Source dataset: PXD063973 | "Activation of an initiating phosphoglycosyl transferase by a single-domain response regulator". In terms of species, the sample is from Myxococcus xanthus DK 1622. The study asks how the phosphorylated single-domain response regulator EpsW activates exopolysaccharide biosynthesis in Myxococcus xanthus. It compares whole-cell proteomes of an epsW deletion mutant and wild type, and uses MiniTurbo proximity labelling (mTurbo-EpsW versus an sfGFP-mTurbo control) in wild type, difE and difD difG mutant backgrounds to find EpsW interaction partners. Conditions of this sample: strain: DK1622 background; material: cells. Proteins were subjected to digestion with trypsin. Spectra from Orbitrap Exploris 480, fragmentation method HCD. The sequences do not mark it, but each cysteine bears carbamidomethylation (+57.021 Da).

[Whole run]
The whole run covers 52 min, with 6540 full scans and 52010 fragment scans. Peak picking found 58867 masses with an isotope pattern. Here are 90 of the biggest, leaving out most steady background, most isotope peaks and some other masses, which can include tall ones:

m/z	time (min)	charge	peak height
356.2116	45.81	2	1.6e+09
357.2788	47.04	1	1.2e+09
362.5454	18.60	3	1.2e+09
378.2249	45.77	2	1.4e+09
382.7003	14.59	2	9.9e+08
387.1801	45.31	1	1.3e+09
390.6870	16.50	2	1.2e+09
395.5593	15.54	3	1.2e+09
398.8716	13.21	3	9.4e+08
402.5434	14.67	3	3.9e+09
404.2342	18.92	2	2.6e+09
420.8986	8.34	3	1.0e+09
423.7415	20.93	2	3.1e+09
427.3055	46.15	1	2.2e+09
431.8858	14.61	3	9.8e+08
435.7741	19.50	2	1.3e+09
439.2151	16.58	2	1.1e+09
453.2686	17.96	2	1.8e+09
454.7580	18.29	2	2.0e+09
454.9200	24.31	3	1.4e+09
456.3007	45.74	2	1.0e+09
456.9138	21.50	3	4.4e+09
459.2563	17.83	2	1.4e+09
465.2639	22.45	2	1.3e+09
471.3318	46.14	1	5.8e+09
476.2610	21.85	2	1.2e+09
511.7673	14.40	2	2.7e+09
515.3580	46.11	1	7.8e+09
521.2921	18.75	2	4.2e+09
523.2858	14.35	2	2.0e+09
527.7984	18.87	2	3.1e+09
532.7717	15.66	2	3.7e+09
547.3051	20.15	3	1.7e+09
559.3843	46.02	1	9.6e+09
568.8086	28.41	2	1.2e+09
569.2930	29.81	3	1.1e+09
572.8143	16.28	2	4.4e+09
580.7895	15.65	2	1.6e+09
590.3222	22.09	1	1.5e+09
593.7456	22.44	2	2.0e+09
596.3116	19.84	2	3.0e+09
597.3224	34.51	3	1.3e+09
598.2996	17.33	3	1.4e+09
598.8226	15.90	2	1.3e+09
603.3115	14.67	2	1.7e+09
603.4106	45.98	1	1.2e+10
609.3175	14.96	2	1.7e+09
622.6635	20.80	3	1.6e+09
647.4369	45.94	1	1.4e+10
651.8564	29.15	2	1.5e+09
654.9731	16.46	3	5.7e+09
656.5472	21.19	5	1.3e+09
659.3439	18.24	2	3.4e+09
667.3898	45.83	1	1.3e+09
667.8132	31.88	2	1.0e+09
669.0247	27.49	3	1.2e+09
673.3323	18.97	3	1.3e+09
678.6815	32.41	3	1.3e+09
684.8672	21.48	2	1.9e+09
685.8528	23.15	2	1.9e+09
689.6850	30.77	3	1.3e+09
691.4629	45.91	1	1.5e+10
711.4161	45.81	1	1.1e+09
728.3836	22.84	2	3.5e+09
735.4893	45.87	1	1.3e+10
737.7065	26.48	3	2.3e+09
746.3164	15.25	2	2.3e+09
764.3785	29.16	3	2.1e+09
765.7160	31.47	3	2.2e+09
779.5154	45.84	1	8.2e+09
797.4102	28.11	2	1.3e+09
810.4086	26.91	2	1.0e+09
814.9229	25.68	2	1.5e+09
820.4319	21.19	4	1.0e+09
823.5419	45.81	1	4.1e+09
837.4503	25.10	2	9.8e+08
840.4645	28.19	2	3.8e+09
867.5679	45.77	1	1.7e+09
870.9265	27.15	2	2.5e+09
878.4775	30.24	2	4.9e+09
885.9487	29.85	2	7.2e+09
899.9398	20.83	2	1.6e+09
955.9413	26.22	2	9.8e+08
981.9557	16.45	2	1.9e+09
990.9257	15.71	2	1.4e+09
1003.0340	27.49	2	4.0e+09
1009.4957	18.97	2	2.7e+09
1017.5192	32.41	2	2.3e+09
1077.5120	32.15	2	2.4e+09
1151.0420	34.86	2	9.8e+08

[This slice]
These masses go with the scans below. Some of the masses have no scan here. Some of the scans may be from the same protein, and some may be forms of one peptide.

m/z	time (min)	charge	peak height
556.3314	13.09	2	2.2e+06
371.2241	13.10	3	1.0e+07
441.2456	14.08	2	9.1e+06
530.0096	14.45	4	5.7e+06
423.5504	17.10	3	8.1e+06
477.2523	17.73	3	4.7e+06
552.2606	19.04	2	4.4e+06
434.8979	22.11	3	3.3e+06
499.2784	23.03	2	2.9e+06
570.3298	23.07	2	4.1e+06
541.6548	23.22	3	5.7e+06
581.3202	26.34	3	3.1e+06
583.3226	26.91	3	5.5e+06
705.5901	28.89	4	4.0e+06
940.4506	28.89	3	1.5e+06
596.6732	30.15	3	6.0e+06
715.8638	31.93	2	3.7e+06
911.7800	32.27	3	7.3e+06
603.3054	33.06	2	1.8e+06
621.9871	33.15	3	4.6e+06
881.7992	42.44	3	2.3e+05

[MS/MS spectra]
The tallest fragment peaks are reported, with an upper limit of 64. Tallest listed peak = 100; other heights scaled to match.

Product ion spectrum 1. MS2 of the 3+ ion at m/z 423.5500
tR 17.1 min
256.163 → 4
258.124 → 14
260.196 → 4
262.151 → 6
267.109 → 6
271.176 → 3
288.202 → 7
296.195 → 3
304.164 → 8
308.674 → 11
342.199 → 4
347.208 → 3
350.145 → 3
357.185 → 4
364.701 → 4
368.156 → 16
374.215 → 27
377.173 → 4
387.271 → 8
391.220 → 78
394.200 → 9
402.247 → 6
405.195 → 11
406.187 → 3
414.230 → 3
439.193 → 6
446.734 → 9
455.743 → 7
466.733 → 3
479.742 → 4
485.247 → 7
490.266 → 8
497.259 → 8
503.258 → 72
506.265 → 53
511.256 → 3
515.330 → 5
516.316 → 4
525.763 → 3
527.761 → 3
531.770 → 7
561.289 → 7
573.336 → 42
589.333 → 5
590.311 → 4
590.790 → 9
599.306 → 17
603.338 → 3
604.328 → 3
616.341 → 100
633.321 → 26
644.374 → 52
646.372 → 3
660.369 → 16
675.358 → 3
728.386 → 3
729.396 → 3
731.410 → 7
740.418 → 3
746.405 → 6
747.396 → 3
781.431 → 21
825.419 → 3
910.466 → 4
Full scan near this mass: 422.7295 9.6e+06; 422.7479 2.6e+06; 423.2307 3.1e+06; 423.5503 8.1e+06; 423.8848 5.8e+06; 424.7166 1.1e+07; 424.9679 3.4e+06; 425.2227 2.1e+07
Candidate peptides:
1) AWTEHAGEVLR, probability 99%
Source protein: Methyltransferase type 12 domain-containing protein (MXAN_4620, Q1D3I5)
Matched peaks: [(258.124, "b2"), (267.109, "int EH"), (271.176, "y2-NH3"), (288.202, "y2"), (304.164, "y8 3+"), (350.145, "int TEH-H2O"), (368.156, "int TEH"), (377.173, "b7 2+"), (387.271, "y3"), (391.220, "y7 2+"), (439.193, "int TEHA"), (446.734, "y8-H2O 2+"), (455.743, "y8 2+"), (497.259, "y9-H2O 2+"), (506.265, "y9 2+"), (516.316, "y4"), (573.336, "y5"), (590.790, "y10-NH3 2+"), (599.306, "y10 2+"), (644.374, "y6"), (781.431, "y7"), (910.466, "y8")]

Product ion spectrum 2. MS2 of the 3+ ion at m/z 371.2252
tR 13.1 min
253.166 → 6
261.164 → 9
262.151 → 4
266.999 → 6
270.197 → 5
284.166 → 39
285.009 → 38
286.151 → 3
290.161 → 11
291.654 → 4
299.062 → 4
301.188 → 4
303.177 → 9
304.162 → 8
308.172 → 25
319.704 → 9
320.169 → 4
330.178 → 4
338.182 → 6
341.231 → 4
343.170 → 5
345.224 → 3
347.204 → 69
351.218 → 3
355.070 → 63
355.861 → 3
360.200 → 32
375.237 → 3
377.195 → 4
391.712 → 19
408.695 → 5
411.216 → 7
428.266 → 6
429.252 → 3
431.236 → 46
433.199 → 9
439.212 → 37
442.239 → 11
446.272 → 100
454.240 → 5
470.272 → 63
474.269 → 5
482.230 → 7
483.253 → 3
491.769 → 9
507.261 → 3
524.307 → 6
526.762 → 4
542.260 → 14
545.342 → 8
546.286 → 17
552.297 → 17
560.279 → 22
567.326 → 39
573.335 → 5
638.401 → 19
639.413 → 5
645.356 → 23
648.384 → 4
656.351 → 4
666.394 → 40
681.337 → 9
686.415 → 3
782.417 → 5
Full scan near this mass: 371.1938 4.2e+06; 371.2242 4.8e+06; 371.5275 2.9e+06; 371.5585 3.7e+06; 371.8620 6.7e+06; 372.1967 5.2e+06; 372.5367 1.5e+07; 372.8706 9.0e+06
Candidate peptides:
1) LRAEPVVTAR, probability 99%
Source protein: Methyltransferase type 12 domain-containing protein (MXAN_4620, Q1D3I5)
Matched peaks: [(253.166, "b2-NH3"), (284.166, "b5 2+"), (330.178, "y3-NH3"), (341.231, "b3"), (347.204, "y3"), (428.266, "y4-H2O"), (446.272, "y4"), (454.240, "int RAEP"), (470.272, "b4"), (545.342, "y5"), (567.326, "b5"), (638.401, "a6"), (648.384, "b6-H2O"), (666.394, "b6")]
Probably co-isolated: HVAMLEAGQR [z=3] - y2 303.177, b3 308.172, y3 360.200, y4 431.236, b4 439.212, b5 552.297, y5 560.279, b6 681.337

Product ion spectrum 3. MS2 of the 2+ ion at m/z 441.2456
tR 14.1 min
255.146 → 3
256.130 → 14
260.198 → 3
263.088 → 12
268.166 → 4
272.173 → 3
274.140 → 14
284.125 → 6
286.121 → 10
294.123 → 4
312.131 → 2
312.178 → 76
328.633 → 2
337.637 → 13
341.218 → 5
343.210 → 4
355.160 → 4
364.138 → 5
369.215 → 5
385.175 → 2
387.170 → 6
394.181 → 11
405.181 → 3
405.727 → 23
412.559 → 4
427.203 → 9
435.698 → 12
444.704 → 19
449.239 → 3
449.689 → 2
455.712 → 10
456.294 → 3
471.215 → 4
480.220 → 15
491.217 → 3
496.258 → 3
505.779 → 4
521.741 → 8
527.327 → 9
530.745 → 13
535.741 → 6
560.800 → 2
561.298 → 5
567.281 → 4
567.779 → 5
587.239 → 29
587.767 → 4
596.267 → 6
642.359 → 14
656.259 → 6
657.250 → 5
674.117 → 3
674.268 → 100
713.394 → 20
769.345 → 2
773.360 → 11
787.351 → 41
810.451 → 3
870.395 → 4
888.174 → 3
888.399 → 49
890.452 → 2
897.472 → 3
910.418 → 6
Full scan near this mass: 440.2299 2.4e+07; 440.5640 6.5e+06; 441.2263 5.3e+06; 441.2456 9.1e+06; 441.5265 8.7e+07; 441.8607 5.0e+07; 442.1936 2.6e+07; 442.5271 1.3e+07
Candidate peptides:
1) APADALAPR, probability 90%
Source protein: Methyltransferase type 12 domain-containing protein (MXAN_4620, Q1D3I5)
Matched peaks: [(255.146, "y2-NH3"), (272.173, "y2"), (343.210, "y3"), (355.160, "b4"), (405.727, "y8 2+"), (456.294, "y4"), (527.327, "y5"), (642.359, "y6"), (713.394, "y7"), (810.451, "y8")]
Probably co-isolated: MMTATLSCDHR [z=3] - b2 263.088, y2 312.178, b3 364.138, y3 427.203, y4 587.239, y5 674.268, y6 787.351, y7 888.399

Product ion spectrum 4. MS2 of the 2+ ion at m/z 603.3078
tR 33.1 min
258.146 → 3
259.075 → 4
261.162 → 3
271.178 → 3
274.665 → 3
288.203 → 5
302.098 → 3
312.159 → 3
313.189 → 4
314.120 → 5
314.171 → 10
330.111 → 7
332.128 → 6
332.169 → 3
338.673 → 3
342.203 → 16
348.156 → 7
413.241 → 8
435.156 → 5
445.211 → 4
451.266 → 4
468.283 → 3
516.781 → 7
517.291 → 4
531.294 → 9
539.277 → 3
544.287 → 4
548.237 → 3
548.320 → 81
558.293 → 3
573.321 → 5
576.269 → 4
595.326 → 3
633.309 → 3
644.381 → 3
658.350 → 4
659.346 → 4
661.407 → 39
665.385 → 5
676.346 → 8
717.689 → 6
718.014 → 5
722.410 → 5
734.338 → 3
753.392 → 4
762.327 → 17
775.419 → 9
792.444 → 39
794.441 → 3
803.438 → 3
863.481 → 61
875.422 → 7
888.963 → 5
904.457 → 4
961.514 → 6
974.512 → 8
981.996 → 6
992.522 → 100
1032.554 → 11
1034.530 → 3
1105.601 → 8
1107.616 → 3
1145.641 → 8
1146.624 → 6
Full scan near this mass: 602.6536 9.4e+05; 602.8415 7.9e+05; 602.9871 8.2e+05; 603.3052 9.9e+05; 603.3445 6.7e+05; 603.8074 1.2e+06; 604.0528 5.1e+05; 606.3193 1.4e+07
Candidate peptides: no confident match
Some peaks fit a peptide that may have been co-isolated: VLEAMLPYLR [z=2] - y2 288.203, b3 342.203, b4 413.241, y3 451.266, y4 548.320, y5 661.407, y6 792.444, y7 863.481, y8 992.522, y9 1105.601

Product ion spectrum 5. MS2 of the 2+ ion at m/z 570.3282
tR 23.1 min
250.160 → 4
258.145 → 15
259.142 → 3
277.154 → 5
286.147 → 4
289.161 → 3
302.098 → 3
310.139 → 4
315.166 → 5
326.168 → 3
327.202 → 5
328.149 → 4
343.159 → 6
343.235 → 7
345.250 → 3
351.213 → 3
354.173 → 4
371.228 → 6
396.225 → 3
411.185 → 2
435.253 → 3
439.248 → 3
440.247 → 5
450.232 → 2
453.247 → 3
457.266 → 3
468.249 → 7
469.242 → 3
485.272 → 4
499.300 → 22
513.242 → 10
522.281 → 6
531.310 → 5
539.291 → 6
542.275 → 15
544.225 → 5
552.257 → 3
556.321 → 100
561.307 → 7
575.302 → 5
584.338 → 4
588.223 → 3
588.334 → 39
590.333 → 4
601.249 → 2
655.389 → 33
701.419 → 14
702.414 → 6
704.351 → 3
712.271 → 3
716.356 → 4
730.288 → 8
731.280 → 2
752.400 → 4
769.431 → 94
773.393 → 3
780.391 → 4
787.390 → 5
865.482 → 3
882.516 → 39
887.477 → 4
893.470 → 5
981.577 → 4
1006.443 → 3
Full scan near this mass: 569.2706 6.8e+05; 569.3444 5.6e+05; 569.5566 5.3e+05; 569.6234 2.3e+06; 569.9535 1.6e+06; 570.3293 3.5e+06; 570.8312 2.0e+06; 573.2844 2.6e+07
Candidate peptides:
1) ASVINVGPLNR, probability 99%
Source protein: Methyltransferase type 12 domain-containing protein (MXAN_4620, Q1D3I5)
Matched peaks: [(258.145, "b3"), (289.161, "y2"), (327.202, "int VIN"), (343.235, "a4"), (371.228, "b4"), (468.249, "b5-NH3"), (485.272, "b5"), (499.300, "y4"), (539.291, "y5-NH3"), (556.321, "y5"), (584.338, "b6"), (655.389, "y6"), (752.400, "y7-NH3"), (769.431, "y7"), (865.482, "y8-NH3"), (882.516, "y8"), (981.577, "y9")]

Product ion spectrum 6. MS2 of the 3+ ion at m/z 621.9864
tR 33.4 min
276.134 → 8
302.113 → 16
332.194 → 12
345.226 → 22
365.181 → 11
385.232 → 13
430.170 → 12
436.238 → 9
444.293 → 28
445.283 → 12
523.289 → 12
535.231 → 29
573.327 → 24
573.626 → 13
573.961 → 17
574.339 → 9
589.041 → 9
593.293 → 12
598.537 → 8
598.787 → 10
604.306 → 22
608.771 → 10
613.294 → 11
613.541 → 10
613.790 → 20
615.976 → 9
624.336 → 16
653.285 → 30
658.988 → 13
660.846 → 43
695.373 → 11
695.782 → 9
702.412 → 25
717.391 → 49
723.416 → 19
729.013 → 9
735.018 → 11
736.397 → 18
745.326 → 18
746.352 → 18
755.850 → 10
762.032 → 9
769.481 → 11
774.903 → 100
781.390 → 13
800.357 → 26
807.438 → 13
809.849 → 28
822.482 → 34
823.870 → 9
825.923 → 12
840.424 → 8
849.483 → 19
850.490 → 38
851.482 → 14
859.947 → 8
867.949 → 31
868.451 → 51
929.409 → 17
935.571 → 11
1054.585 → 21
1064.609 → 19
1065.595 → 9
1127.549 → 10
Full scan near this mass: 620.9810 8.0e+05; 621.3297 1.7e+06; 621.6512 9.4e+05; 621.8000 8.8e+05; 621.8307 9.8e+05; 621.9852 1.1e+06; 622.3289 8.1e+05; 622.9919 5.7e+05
Candidate peptides:
1) ALGRPLDVLEFGCGFGR, probability 90%
Source protein: Methyltransferase type 12 domain-containing protein (MXAN_4620, Q1D3I5)
Matched peaks: [(436.238, "y4"), (615.976, "parent-H2O 3+"), (653.285, "y6"), (723.416, "b7"), (800.357, "y7"), (822.482, "b8"), (840.424, "y15 2+"), (929.409, "y8"), (935.571, "b9"), (1064.609, "b10")]

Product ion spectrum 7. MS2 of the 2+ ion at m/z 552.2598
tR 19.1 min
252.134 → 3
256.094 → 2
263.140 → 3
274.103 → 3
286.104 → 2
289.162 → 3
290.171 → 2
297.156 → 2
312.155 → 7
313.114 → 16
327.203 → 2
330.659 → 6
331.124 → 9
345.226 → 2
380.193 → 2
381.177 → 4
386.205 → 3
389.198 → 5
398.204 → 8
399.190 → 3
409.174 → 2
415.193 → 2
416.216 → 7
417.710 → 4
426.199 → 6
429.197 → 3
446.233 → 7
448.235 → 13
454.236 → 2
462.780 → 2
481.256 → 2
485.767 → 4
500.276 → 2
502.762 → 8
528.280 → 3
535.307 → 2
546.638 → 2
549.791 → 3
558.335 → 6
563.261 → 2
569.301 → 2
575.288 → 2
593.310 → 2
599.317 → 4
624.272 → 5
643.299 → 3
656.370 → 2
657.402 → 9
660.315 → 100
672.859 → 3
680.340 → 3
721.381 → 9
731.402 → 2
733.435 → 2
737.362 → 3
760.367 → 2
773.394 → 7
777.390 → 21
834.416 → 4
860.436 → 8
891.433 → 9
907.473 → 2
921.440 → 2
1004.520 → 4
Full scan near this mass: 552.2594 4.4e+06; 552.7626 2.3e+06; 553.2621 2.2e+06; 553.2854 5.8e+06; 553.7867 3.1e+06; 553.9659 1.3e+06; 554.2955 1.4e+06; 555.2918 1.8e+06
Candidate peptides:
1) GGESIPDLCR, probability 99%
Source protein: Adventurous gliding motility protein CglB (cglB, Q1D7V5)
Matched peaks: [(256.094, "int GES-H2O"), (274.103, "int GES"), (313.114, "b4-H2O"), (330.659, "y5 2+"), (331.124, "b4"), (426.199, "b5-H2O"), (448.235, "y3"), (563.261, "y4"), (660.315, "y5"), (773.394, "y6"), (860.436, "y7")]
Probably co-isolated: VLNPSFPSSR [z=2] - b3 327.203, y4 446.233, y6 680.340, y7 777.390, y8 891.433, y9 1004.520

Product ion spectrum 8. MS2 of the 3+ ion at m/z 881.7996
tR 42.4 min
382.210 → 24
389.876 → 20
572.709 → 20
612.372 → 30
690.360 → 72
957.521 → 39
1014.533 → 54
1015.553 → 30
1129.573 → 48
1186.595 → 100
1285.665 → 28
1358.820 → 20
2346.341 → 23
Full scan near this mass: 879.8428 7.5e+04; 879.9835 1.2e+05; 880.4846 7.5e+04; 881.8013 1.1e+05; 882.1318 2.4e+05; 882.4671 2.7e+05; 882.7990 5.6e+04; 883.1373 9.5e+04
Candidate peptides:
1) GIQTIVIGFGAETAVGDGPAVLEAMAR, probability 90%
Source protein: Adventurous gliding motility protein CglB (cglB, Q1D7V5)
Matched peaks: [(382.210, "b4-H2O"), (612.372, "b6"), (690.360, "y6"), (957.521, "y9"), (1014.533, "y10"), (1129.573, "y11"), (1186.595, "y12"), (1285.665, "y13")]

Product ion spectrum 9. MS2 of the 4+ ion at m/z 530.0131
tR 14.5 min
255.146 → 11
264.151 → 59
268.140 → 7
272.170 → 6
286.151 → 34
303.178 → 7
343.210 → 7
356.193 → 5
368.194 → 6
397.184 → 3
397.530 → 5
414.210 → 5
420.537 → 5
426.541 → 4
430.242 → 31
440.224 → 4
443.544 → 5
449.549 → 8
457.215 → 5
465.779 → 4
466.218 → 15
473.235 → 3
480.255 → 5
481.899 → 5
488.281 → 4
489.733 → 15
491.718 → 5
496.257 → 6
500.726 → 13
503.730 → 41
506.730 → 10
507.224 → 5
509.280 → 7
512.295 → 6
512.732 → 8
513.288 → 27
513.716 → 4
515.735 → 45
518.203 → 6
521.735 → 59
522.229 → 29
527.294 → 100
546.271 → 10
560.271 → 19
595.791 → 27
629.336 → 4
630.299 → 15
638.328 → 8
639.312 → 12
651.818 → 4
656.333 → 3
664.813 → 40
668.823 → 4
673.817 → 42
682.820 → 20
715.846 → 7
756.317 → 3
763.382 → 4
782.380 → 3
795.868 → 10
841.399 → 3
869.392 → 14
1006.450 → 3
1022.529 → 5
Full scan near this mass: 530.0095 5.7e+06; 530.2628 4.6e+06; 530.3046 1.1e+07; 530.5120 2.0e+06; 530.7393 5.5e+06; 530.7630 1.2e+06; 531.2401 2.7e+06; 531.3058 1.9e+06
Candidate peptides:
1) MRDDTHLHIASSPEPSAPR, probability 90%
Source protein: Methyltransferase type 12 domain-containing protein (MXAN_4620, Q1D3I5)
Matched peaks: [(255.146, "y2-NH3"), (264.151, "y5 2+"), (272.170, "y2"), (343.210, "y3"), (368.194, "y7-H2O 2+"), (397.530, "b10 3+"), (426.541, "b11 3+"), (430.242, "y4"), (503.730, "b8 2+"), (509.280, "y5-H2O"), (518.203, "b4"), (527.294, "y5"), (560.271, "b9 2+"), (595.791, "b10 2+"), (630.299, "b11-H2O 2+"), (638.328, "y6-H2O"), (639.312, "b11 2+"), (656.333, "y6"), (673.817, "b12-H2O 2+"), (682.820, "b12 2+"), (756.317, "b6"), (795.868, "b14 2+"), (841.399, "a7"), (869.392, "b7"), (1006.450, "b8")]

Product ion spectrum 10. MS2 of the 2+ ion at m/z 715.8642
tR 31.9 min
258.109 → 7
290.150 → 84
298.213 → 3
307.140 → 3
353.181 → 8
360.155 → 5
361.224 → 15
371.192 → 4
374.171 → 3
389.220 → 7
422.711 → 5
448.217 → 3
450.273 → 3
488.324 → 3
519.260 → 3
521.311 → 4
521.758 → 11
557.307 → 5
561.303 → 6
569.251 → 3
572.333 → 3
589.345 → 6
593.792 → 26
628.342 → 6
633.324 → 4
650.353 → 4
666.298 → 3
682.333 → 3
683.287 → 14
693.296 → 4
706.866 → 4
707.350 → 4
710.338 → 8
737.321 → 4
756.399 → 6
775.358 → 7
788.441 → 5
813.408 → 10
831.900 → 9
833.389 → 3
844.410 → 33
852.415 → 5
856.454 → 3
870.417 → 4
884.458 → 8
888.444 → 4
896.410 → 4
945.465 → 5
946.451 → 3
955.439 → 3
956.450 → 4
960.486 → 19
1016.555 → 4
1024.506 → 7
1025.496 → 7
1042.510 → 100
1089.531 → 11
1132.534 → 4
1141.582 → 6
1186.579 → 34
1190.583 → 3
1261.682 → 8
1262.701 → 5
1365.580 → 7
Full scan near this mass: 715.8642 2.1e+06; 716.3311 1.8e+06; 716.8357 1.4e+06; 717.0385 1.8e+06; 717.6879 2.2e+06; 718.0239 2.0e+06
Candidate peptides:
1) AAFVPTPNNWWK, probability 90%
Source protein: Methyltransferase type 12 domain-containing protein (MXAN_4620, Q1D3I5)
Matched peaks: [(290.150, "b3"), (361.224, "a4"), (389.220, "b4"), (422.711, "y6 2+"), (521.758, "y8 2+"), (633.324, "y4"), (706.866, "parent-H2O 2+"), (707.350, "parent-NH3 2+"), (844.410, "y6"), (945.465, "y7"), (1024.506, "y8-H2O"), (1025.496, "y8-NH3"), (1042.510, "y8"), (1141.582, "y9")]
Probably co-isolated: NMPEFYEAFGVK [z=2] - y4 450.273, y5 521.311, y6 650.353, y8 960.486, y9 1089.531, y10 1186.579

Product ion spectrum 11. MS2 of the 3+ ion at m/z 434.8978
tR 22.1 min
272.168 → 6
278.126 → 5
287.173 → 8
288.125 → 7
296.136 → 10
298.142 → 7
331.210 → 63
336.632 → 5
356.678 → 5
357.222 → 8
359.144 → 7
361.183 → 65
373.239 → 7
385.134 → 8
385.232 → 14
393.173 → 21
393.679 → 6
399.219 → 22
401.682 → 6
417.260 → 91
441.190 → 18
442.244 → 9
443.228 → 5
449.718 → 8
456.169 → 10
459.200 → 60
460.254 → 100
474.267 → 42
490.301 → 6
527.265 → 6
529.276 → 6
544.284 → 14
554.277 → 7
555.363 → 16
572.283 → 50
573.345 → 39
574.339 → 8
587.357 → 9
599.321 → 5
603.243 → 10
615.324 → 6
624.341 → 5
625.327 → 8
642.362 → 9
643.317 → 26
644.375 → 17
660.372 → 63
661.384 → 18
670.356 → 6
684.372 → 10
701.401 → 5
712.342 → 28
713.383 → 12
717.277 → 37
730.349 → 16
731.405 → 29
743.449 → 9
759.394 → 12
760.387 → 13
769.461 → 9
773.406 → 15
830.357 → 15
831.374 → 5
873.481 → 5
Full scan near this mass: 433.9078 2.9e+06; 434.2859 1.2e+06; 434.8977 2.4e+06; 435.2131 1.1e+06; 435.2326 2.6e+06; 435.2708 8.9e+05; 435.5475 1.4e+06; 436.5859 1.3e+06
Candidate peptides:
1) HASYLASLEGVR, probability 99%
Source protein: Methyltransferase type 12 domain-containing protein (MXAN_4620, Q1D3I5)
Matched peaks: [(278.126, "b3-H2O"), (287.173, "y5 2+"), (296.136, "b3"), (331.210, "y3"), (356.678, "b7-H2O 2+"), (441.190, "b4-H2O"), (442.244, "y4-H2O"), (443.228, "y4-NH3"), (459.200, "b4"), (460.254, "y4"), (554.277, "b5-H2O"), (572.283, "b5"), (573.345, "y5"), (615.324, "a6"), (642.362, "y6-H2O"), (643.317, "b6"), (660.372, "y6"), (712.342, "b7-H2O"), (713.383, "y7-H2O"), (730.349, "b7"), (731.405, "y7")]
Probably co-isolated: CSHAFNLLDAR [z=3] - y3 361.183, b4 456.169, y4 474.267, y6 701.401, b6 717.277

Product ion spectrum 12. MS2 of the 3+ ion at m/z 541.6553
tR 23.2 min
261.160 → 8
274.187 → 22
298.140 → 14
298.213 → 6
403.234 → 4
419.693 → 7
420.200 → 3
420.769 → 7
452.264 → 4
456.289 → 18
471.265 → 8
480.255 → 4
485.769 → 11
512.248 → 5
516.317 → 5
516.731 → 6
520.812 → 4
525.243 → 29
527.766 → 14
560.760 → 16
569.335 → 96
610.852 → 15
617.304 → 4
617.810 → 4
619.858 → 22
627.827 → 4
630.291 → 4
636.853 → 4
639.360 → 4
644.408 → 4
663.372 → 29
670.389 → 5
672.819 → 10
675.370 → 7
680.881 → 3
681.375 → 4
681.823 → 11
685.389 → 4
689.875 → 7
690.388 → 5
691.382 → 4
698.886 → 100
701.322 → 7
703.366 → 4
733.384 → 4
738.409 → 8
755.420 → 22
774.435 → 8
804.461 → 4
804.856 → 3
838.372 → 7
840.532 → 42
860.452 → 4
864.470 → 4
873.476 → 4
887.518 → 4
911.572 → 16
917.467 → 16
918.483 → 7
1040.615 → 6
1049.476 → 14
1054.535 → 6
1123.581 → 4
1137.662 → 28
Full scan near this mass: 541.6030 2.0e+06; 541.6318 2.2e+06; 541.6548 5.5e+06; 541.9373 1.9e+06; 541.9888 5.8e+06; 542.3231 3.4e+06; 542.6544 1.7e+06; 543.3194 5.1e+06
Candidate peptides:
1) ILASTPEAPVKIEVR, probability 99%
Source protein: Adventurous gliding motility protein CglB (cglB, Q1D7V5)
Matched peaks: [(274.187, "y2"), (298.140, "int PEA"), (298.213, "b3"), (403.234, "y3"), (420.769, "y7 2+"), (456.289, "y8 2+"), (516.317, "y4"), (520.812, "y9 2+"), (569.335, "y10 2+"), (610.852, "y11-H2O 2+"), (619.858, "y11 2+"), (644.408, "y5"), (663.372, "y12 2+"), (690.388, "y13-NH3 2+"), (698.886, "y13 2+"), (840.532, "y7"), (911.572, "y8"), (1040.615, "y9"), (1137.662, "y10")]
Probably co-isolated: GRGPVATVLVQEGTLK [z=3] - b7 639.360, y6 675.370, y7 774.435, y8 887.518

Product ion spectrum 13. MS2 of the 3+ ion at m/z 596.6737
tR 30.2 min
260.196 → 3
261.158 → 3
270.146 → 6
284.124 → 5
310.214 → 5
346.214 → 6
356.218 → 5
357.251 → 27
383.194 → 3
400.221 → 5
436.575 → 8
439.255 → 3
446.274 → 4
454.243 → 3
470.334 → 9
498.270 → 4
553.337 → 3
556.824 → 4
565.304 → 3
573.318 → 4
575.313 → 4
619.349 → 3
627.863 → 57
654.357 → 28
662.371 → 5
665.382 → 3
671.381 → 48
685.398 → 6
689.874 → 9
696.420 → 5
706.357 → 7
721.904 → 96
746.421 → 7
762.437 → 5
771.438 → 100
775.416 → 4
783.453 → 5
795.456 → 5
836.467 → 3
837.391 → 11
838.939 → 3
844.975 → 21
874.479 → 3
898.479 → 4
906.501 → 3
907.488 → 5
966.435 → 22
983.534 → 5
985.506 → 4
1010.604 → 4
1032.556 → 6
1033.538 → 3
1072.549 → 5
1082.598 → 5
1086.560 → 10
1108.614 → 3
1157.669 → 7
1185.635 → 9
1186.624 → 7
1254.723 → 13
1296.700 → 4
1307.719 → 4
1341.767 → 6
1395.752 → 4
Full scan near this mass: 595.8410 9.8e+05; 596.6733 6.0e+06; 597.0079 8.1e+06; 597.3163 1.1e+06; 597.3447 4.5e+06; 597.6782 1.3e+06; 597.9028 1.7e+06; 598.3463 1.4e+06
Candidate peptides:
1) VFVTSPFSARPELPLK, probability 99%
Source protein: Methyltransferase type 12 domain-containing protein (MXAN_4620, Q1D3I5)
Matched peaks: [(260.196, "y2"), (346.214, "b3"), (357.251, "y3"), (454.243, "int ARPE"), (470.334, "y4"), (619.349, "y11-NH3 2+"), (627.863, "y11 2+"), (662.371, "y12-H2O 2+"), (671.381, "y12 2+"), (721.904, "y13 2+"), (762.437, "y14-H2O 2+"), (771.438, "y14 2+"), (836.467, "y15-NH3 2+"), (844.975, "y15 2+"), (1010.604, "y9"), (1157.669, "y10"), (1254.723, "y11"), (1341.767, "y12")]
Probably co-isolated: LLEMMESLAR [z=2] - b3 356.218, y4 446.274, y5 575.313, y6 706.357, y7 837.391, y8 966.435

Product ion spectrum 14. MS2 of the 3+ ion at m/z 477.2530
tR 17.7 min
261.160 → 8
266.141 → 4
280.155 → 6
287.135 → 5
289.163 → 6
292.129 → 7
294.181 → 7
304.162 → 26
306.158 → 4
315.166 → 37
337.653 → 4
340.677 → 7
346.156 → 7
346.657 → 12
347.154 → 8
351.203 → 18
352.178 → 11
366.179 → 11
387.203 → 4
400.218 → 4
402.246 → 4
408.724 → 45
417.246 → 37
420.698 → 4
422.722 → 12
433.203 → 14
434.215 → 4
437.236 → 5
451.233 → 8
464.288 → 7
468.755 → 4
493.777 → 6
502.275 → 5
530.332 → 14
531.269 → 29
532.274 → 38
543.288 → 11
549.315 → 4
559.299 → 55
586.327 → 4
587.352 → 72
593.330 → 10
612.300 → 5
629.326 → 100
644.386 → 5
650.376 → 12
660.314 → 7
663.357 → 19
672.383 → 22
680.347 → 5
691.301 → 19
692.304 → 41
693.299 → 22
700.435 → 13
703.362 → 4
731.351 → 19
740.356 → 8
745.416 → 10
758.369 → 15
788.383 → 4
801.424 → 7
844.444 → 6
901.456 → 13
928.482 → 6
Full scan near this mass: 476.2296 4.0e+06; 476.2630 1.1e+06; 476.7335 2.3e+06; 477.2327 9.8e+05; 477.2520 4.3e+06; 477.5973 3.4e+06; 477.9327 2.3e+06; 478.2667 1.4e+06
Candidate peptides:
1) HAPPVGLEPVEER, probability 99%
Source protein: Methyltransferase type 12 domain-containing protein (MXAN_4620, Q1D3I5)
Matched peaks: [(280.155, "b6 2+"), (287.135, "y2-NH3"), (294.181, "int PPV"), (304.162, "y2"), (306.158, "b3"), (315.166, "y5 2+"), (351.203, "int PPVG"), (433.203, "y3"), (464.288, "int PPVGL"), (502.275, "b5"), (532.274, "y4"), (559.299, "b6"), (593.330, "int PPVGLE"), (612.300, "y5-NH3"), (629.326, "y5"), (644.386, "a7"), (672.383, "b7"), (740.356, "y6-H2O"), (758.369, "y6"), (801.424, "b8"), (928.482, "y8")]
Probably co-isolated: YQNFIGGR [z=2] - y3 289.163, b2 292.129, y4 402.246, y5 549.315, y6 663.357

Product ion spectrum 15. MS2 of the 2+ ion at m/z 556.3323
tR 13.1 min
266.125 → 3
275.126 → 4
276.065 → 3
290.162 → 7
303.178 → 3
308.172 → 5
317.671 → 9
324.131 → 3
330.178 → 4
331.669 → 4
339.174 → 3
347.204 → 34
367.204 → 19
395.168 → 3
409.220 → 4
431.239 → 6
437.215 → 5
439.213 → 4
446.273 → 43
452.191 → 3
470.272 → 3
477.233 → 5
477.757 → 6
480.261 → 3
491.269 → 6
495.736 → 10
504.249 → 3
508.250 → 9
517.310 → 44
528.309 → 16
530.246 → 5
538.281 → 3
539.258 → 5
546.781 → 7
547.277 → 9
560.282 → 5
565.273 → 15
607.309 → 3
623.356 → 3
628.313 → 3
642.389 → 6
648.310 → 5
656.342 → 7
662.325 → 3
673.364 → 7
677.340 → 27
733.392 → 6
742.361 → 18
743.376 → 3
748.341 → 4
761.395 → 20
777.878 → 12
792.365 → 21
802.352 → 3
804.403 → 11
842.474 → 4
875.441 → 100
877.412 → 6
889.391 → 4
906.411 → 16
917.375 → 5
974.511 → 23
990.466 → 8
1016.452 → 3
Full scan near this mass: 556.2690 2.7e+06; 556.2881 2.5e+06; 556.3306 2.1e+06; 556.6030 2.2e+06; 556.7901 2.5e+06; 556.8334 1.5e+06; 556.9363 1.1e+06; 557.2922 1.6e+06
The same neutral mass as scan 2, in a different charge state and at about the same time. The peaks in common include scan 2's b4, y3 and y4.
Candidate peptides:
1) LRAEPVVTAR, probability 90%
Source protein: Methyltransferase type 12 domain-containing protein (MXAN_4620, Q1D3I5)
Matched peaks: [(330.178, "y3-NH3"), (347.204, "y3"), (446.273, "y4"), (470.272, "b4"), (528.309, "y5-NH3"), (642.389, "y6"), (842.474, "y8")]
Probably co-isolated: HVAMLEAGQR [z=2] - y2 303.178, b3 308.172, y4 431.239, b4 439.213, y5 560.282, y6 673.364, y7 804.403, y8 875.441, y9 974.511

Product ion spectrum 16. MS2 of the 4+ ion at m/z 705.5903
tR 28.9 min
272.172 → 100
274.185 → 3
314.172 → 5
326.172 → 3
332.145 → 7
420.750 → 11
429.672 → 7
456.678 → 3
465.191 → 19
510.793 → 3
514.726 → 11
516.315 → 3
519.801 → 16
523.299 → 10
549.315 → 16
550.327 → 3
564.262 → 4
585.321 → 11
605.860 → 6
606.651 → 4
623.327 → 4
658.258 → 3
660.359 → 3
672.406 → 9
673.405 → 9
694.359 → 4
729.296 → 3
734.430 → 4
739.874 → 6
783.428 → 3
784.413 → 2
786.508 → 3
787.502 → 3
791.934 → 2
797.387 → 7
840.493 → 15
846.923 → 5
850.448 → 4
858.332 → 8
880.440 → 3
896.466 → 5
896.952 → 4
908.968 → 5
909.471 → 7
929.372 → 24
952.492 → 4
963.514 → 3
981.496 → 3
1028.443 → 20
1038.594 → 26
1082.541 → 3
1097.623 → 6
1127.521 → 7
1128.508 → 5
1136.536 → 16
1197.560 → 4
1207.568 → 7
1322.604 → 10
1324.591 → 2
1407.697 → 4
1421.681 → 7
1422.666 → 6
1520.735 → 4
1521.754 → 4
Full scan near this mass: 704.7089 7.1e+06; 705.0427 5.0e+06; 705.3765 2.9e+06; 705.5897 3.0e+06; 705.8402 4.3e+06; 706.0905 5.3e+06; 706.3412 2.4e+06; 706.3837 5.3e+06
Candidate peptides:
1) YGHDNAAEAVVVDAPLDTTWAHVDPR, probability 99%
Source protein: Methyltransferase type 12 domain-containing protein (MXAN_4620, Q1D3I5)
Matched peaks: [(272.172, "y2"), (314.172, "int VVD"), (326.172, "int PLD"), (429.672, "b8 2+"), (456.678, "b9-NH3 2+"), (465.191, "b9 2+"), (514.726, "b10 2+"), (564.262, "b11 2+"), (623.327, "y5"), (658.258, "b6"), (694.359, "y6"), (729.296, "b7"), (739.874, "y13 2+"), (797.387, "y14 2+"), (846.923, "y15 2+"), (858.332, "b8"), (880.440, "y7"), (896.466, "y16 2+"), (929.372, "b9"), (981.496, "y8"), (1028.443, "b10"), (1082.541, "y9"), (1127.521, "b11"), (1197.560, "y10"), (1324.591, "b13-NH3"), (1407.697, "y12")]
Probably co-isolated: LDTAHVVNLGSEDGTVIPLGAVHPPPGR [z=4] - y5 523.299, y6 660.359, b8 850.448, y11 1097.623

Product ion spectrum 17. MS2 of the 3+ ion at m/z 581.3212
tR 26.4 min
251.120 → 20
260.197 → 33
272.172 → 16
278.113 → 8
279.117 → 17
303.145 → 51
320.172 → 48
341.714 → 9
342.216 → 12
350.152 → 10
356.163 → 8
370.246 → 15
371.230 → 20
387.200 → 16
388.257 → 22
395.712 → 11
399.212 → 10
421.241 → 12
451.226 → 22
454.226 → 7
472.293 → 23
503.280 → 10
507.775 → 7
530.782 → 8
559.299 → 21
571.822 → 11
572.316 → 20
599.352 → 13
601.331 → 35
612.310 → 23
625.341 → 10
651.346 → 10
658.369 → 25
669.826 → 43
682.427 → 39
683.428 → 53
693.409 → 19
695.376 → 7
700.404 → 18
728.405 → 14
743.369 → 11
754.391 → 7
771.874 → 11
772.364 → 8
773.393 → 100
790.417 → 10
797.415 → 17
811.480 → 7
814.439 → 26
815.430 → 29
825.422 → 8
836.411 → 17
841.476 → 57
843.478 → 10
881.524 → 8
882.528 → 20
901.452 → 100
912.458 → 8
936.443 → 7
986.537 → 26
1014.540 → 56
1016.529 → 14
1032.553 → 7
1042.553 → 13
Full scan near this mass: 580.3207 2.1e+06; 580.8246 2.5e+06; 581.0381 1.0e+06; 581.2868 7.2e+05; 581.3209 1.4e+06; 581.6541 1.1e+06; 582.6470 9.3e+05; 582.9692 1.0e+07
Candidate peptides:
1) REVTLESLNVESLPR, probability 99%
Source protein: Methyltransferase type 12 domain-containing protein (MXAN_4620, Q1D3I5)
Matched peaks: [(272.172, "y2"), (399.212, "b7-H2O 2+"), (472.293, "y4"), (507.775, "y9 2+"), (599.352, "b5"), (601.331, "y5"), (700.404, "y6"), (728.405, "b6"), (797.415, "b7-H2O"), (814.439, "y7"), (815.430, "b7"), (1014.540, "y9"), (1042.553, "b9")]

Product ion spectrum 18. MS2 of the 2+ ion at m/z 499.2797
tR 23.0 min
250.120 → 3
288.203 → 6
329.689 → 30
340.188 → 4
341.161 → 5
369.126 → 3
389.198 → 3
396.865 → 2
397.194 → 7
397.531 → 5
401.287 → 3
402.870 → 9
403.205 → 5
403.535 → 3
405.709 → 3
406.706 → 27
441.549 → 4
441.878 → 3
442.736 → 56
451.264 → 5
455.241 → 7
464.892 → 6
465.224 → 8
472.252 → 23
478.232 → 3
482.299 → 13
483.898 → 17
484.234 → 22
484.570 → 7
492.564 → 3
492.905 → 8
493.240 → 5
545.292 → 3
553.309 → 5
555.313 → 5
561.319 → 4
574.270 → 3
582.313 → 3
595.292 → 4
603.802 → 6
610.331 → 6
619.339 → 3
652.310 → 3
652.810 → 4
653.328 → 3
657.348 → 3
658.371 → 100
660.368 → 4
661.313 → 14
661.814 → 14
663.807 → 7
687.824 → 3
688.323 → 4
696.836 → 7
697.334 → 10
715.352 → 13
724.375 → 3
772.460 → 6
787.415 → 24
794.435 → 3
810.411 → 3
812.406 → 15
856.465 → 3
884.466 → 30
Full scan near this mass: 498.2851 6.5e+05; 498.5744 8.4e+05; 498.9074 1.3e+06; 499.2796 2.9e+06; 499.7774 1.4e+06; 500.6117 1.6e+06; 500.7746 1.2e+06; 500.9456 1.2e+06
Candidate peptides:
1) IPEPCLIR, probability 99%
Source protein: Adventurous gliding motility protein CglB (cglB, Q1D7V5)
Matched peaks: [(288.203, "y2"), (329.689, "y5 2+"), (340.188, "b3"), (401.287, "y3"), (442.736, "y7 2+"), (561.319, "y4"), (658.371, "y5"), (787.415, "y6"), (884.466, "y7")]

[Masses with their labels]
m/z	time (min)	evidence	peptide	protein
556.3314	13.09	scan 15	LRAEPVVTAR	Methyltransferase type 12 domain-containing protein (Q1D3I5)
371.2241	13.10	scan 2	LRAEPVVTAR	Methyltransferase type 12 domain-containing protein (Q1D3I5)
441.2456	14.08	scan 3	APADALAPR	Methyltransferase type 12 domain-containing protein (Q1D3I5)
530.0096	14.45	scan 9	MRDDTHLHIASSPEPSAPR	Methyltransferase type 12 domain-containing protein (Q1D3I5)
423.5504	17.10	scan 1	AWTEHAGEVLR	Methyltransferase type 12 domain-containing protein (Q1D3I5)
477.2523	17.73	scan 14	HAPPVGLEPVEER	Methyltransferase type 12 domain-containing protein (Q1D3I5)
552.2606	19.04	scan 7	GGESIPDLCR	cglB
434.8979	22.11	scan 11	HASYLASLEGVR	Methyltransferase type 12 domain-containing protein (Q1D3I5)
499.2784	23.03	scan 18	IPEPCLIR	cglB
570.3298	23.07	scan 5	ASVINVGPLNR	Methyltransferase type 12 domain-containing protein (Q1D3I5)
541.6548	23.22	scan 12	ILASTPEAPVKIEVR	cglB
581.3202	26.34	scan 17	REVTLESLNVESLPR	Methyltransferase type 12 domain-containing protein (Q1D3I5)
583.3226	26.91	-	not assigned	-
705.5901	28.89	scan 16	YGHDNAAEAVVVDAPLDTTWAHVDPR	Methyltransferase type 12 domain-containing protein (Q1D3I5)
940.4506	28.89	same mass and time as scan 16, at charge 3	YGHDNAAEAVVVDAPLDTTWAHVDPR	Methyltransferase type 12 domain-containing protein (Q1D3I5)
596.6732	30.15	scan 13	VFVTSPFSARPELPLK	Methyltransferase type 12 domain-containing protein (Q1D3I5)
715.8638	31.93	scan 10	AAFVPTPNNWWK	Methyltransferase type 12 domain-containing protein (Q1D3I5)
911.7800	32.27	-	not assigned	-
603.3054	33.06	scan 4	not assigned	-
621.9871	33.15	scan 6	ALGRPLDVLEFGCGFGR	Methyltransferase type 12 domain-containing protein (Q1D3I5)
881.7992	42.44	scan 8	GIQTIVIGFGAETAVGDGPAVLEAMAR	cglB

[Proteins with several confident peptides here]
- Scans 1, 2, 3, 5, 6, 9, 10, 11, 13, 14, 15, 16 and 17: 12 peptides of Methyltransferase type 12 domain-containing protein (MXAN_4620, Q1D3I5). These scans cover residues 41-59, 112-140, 156-168, 293-307, 310-320, 360-404, 560-571 and 589-615 of its 724 residues.
- Scans 7, 8, 12 and 18: 4 peptides of Adventurous gliding motility protein CglB (cglB, Q1D7V5). These scans cover residues 127-136, 265-291, 344-351 and 397-411 of its 416 residues.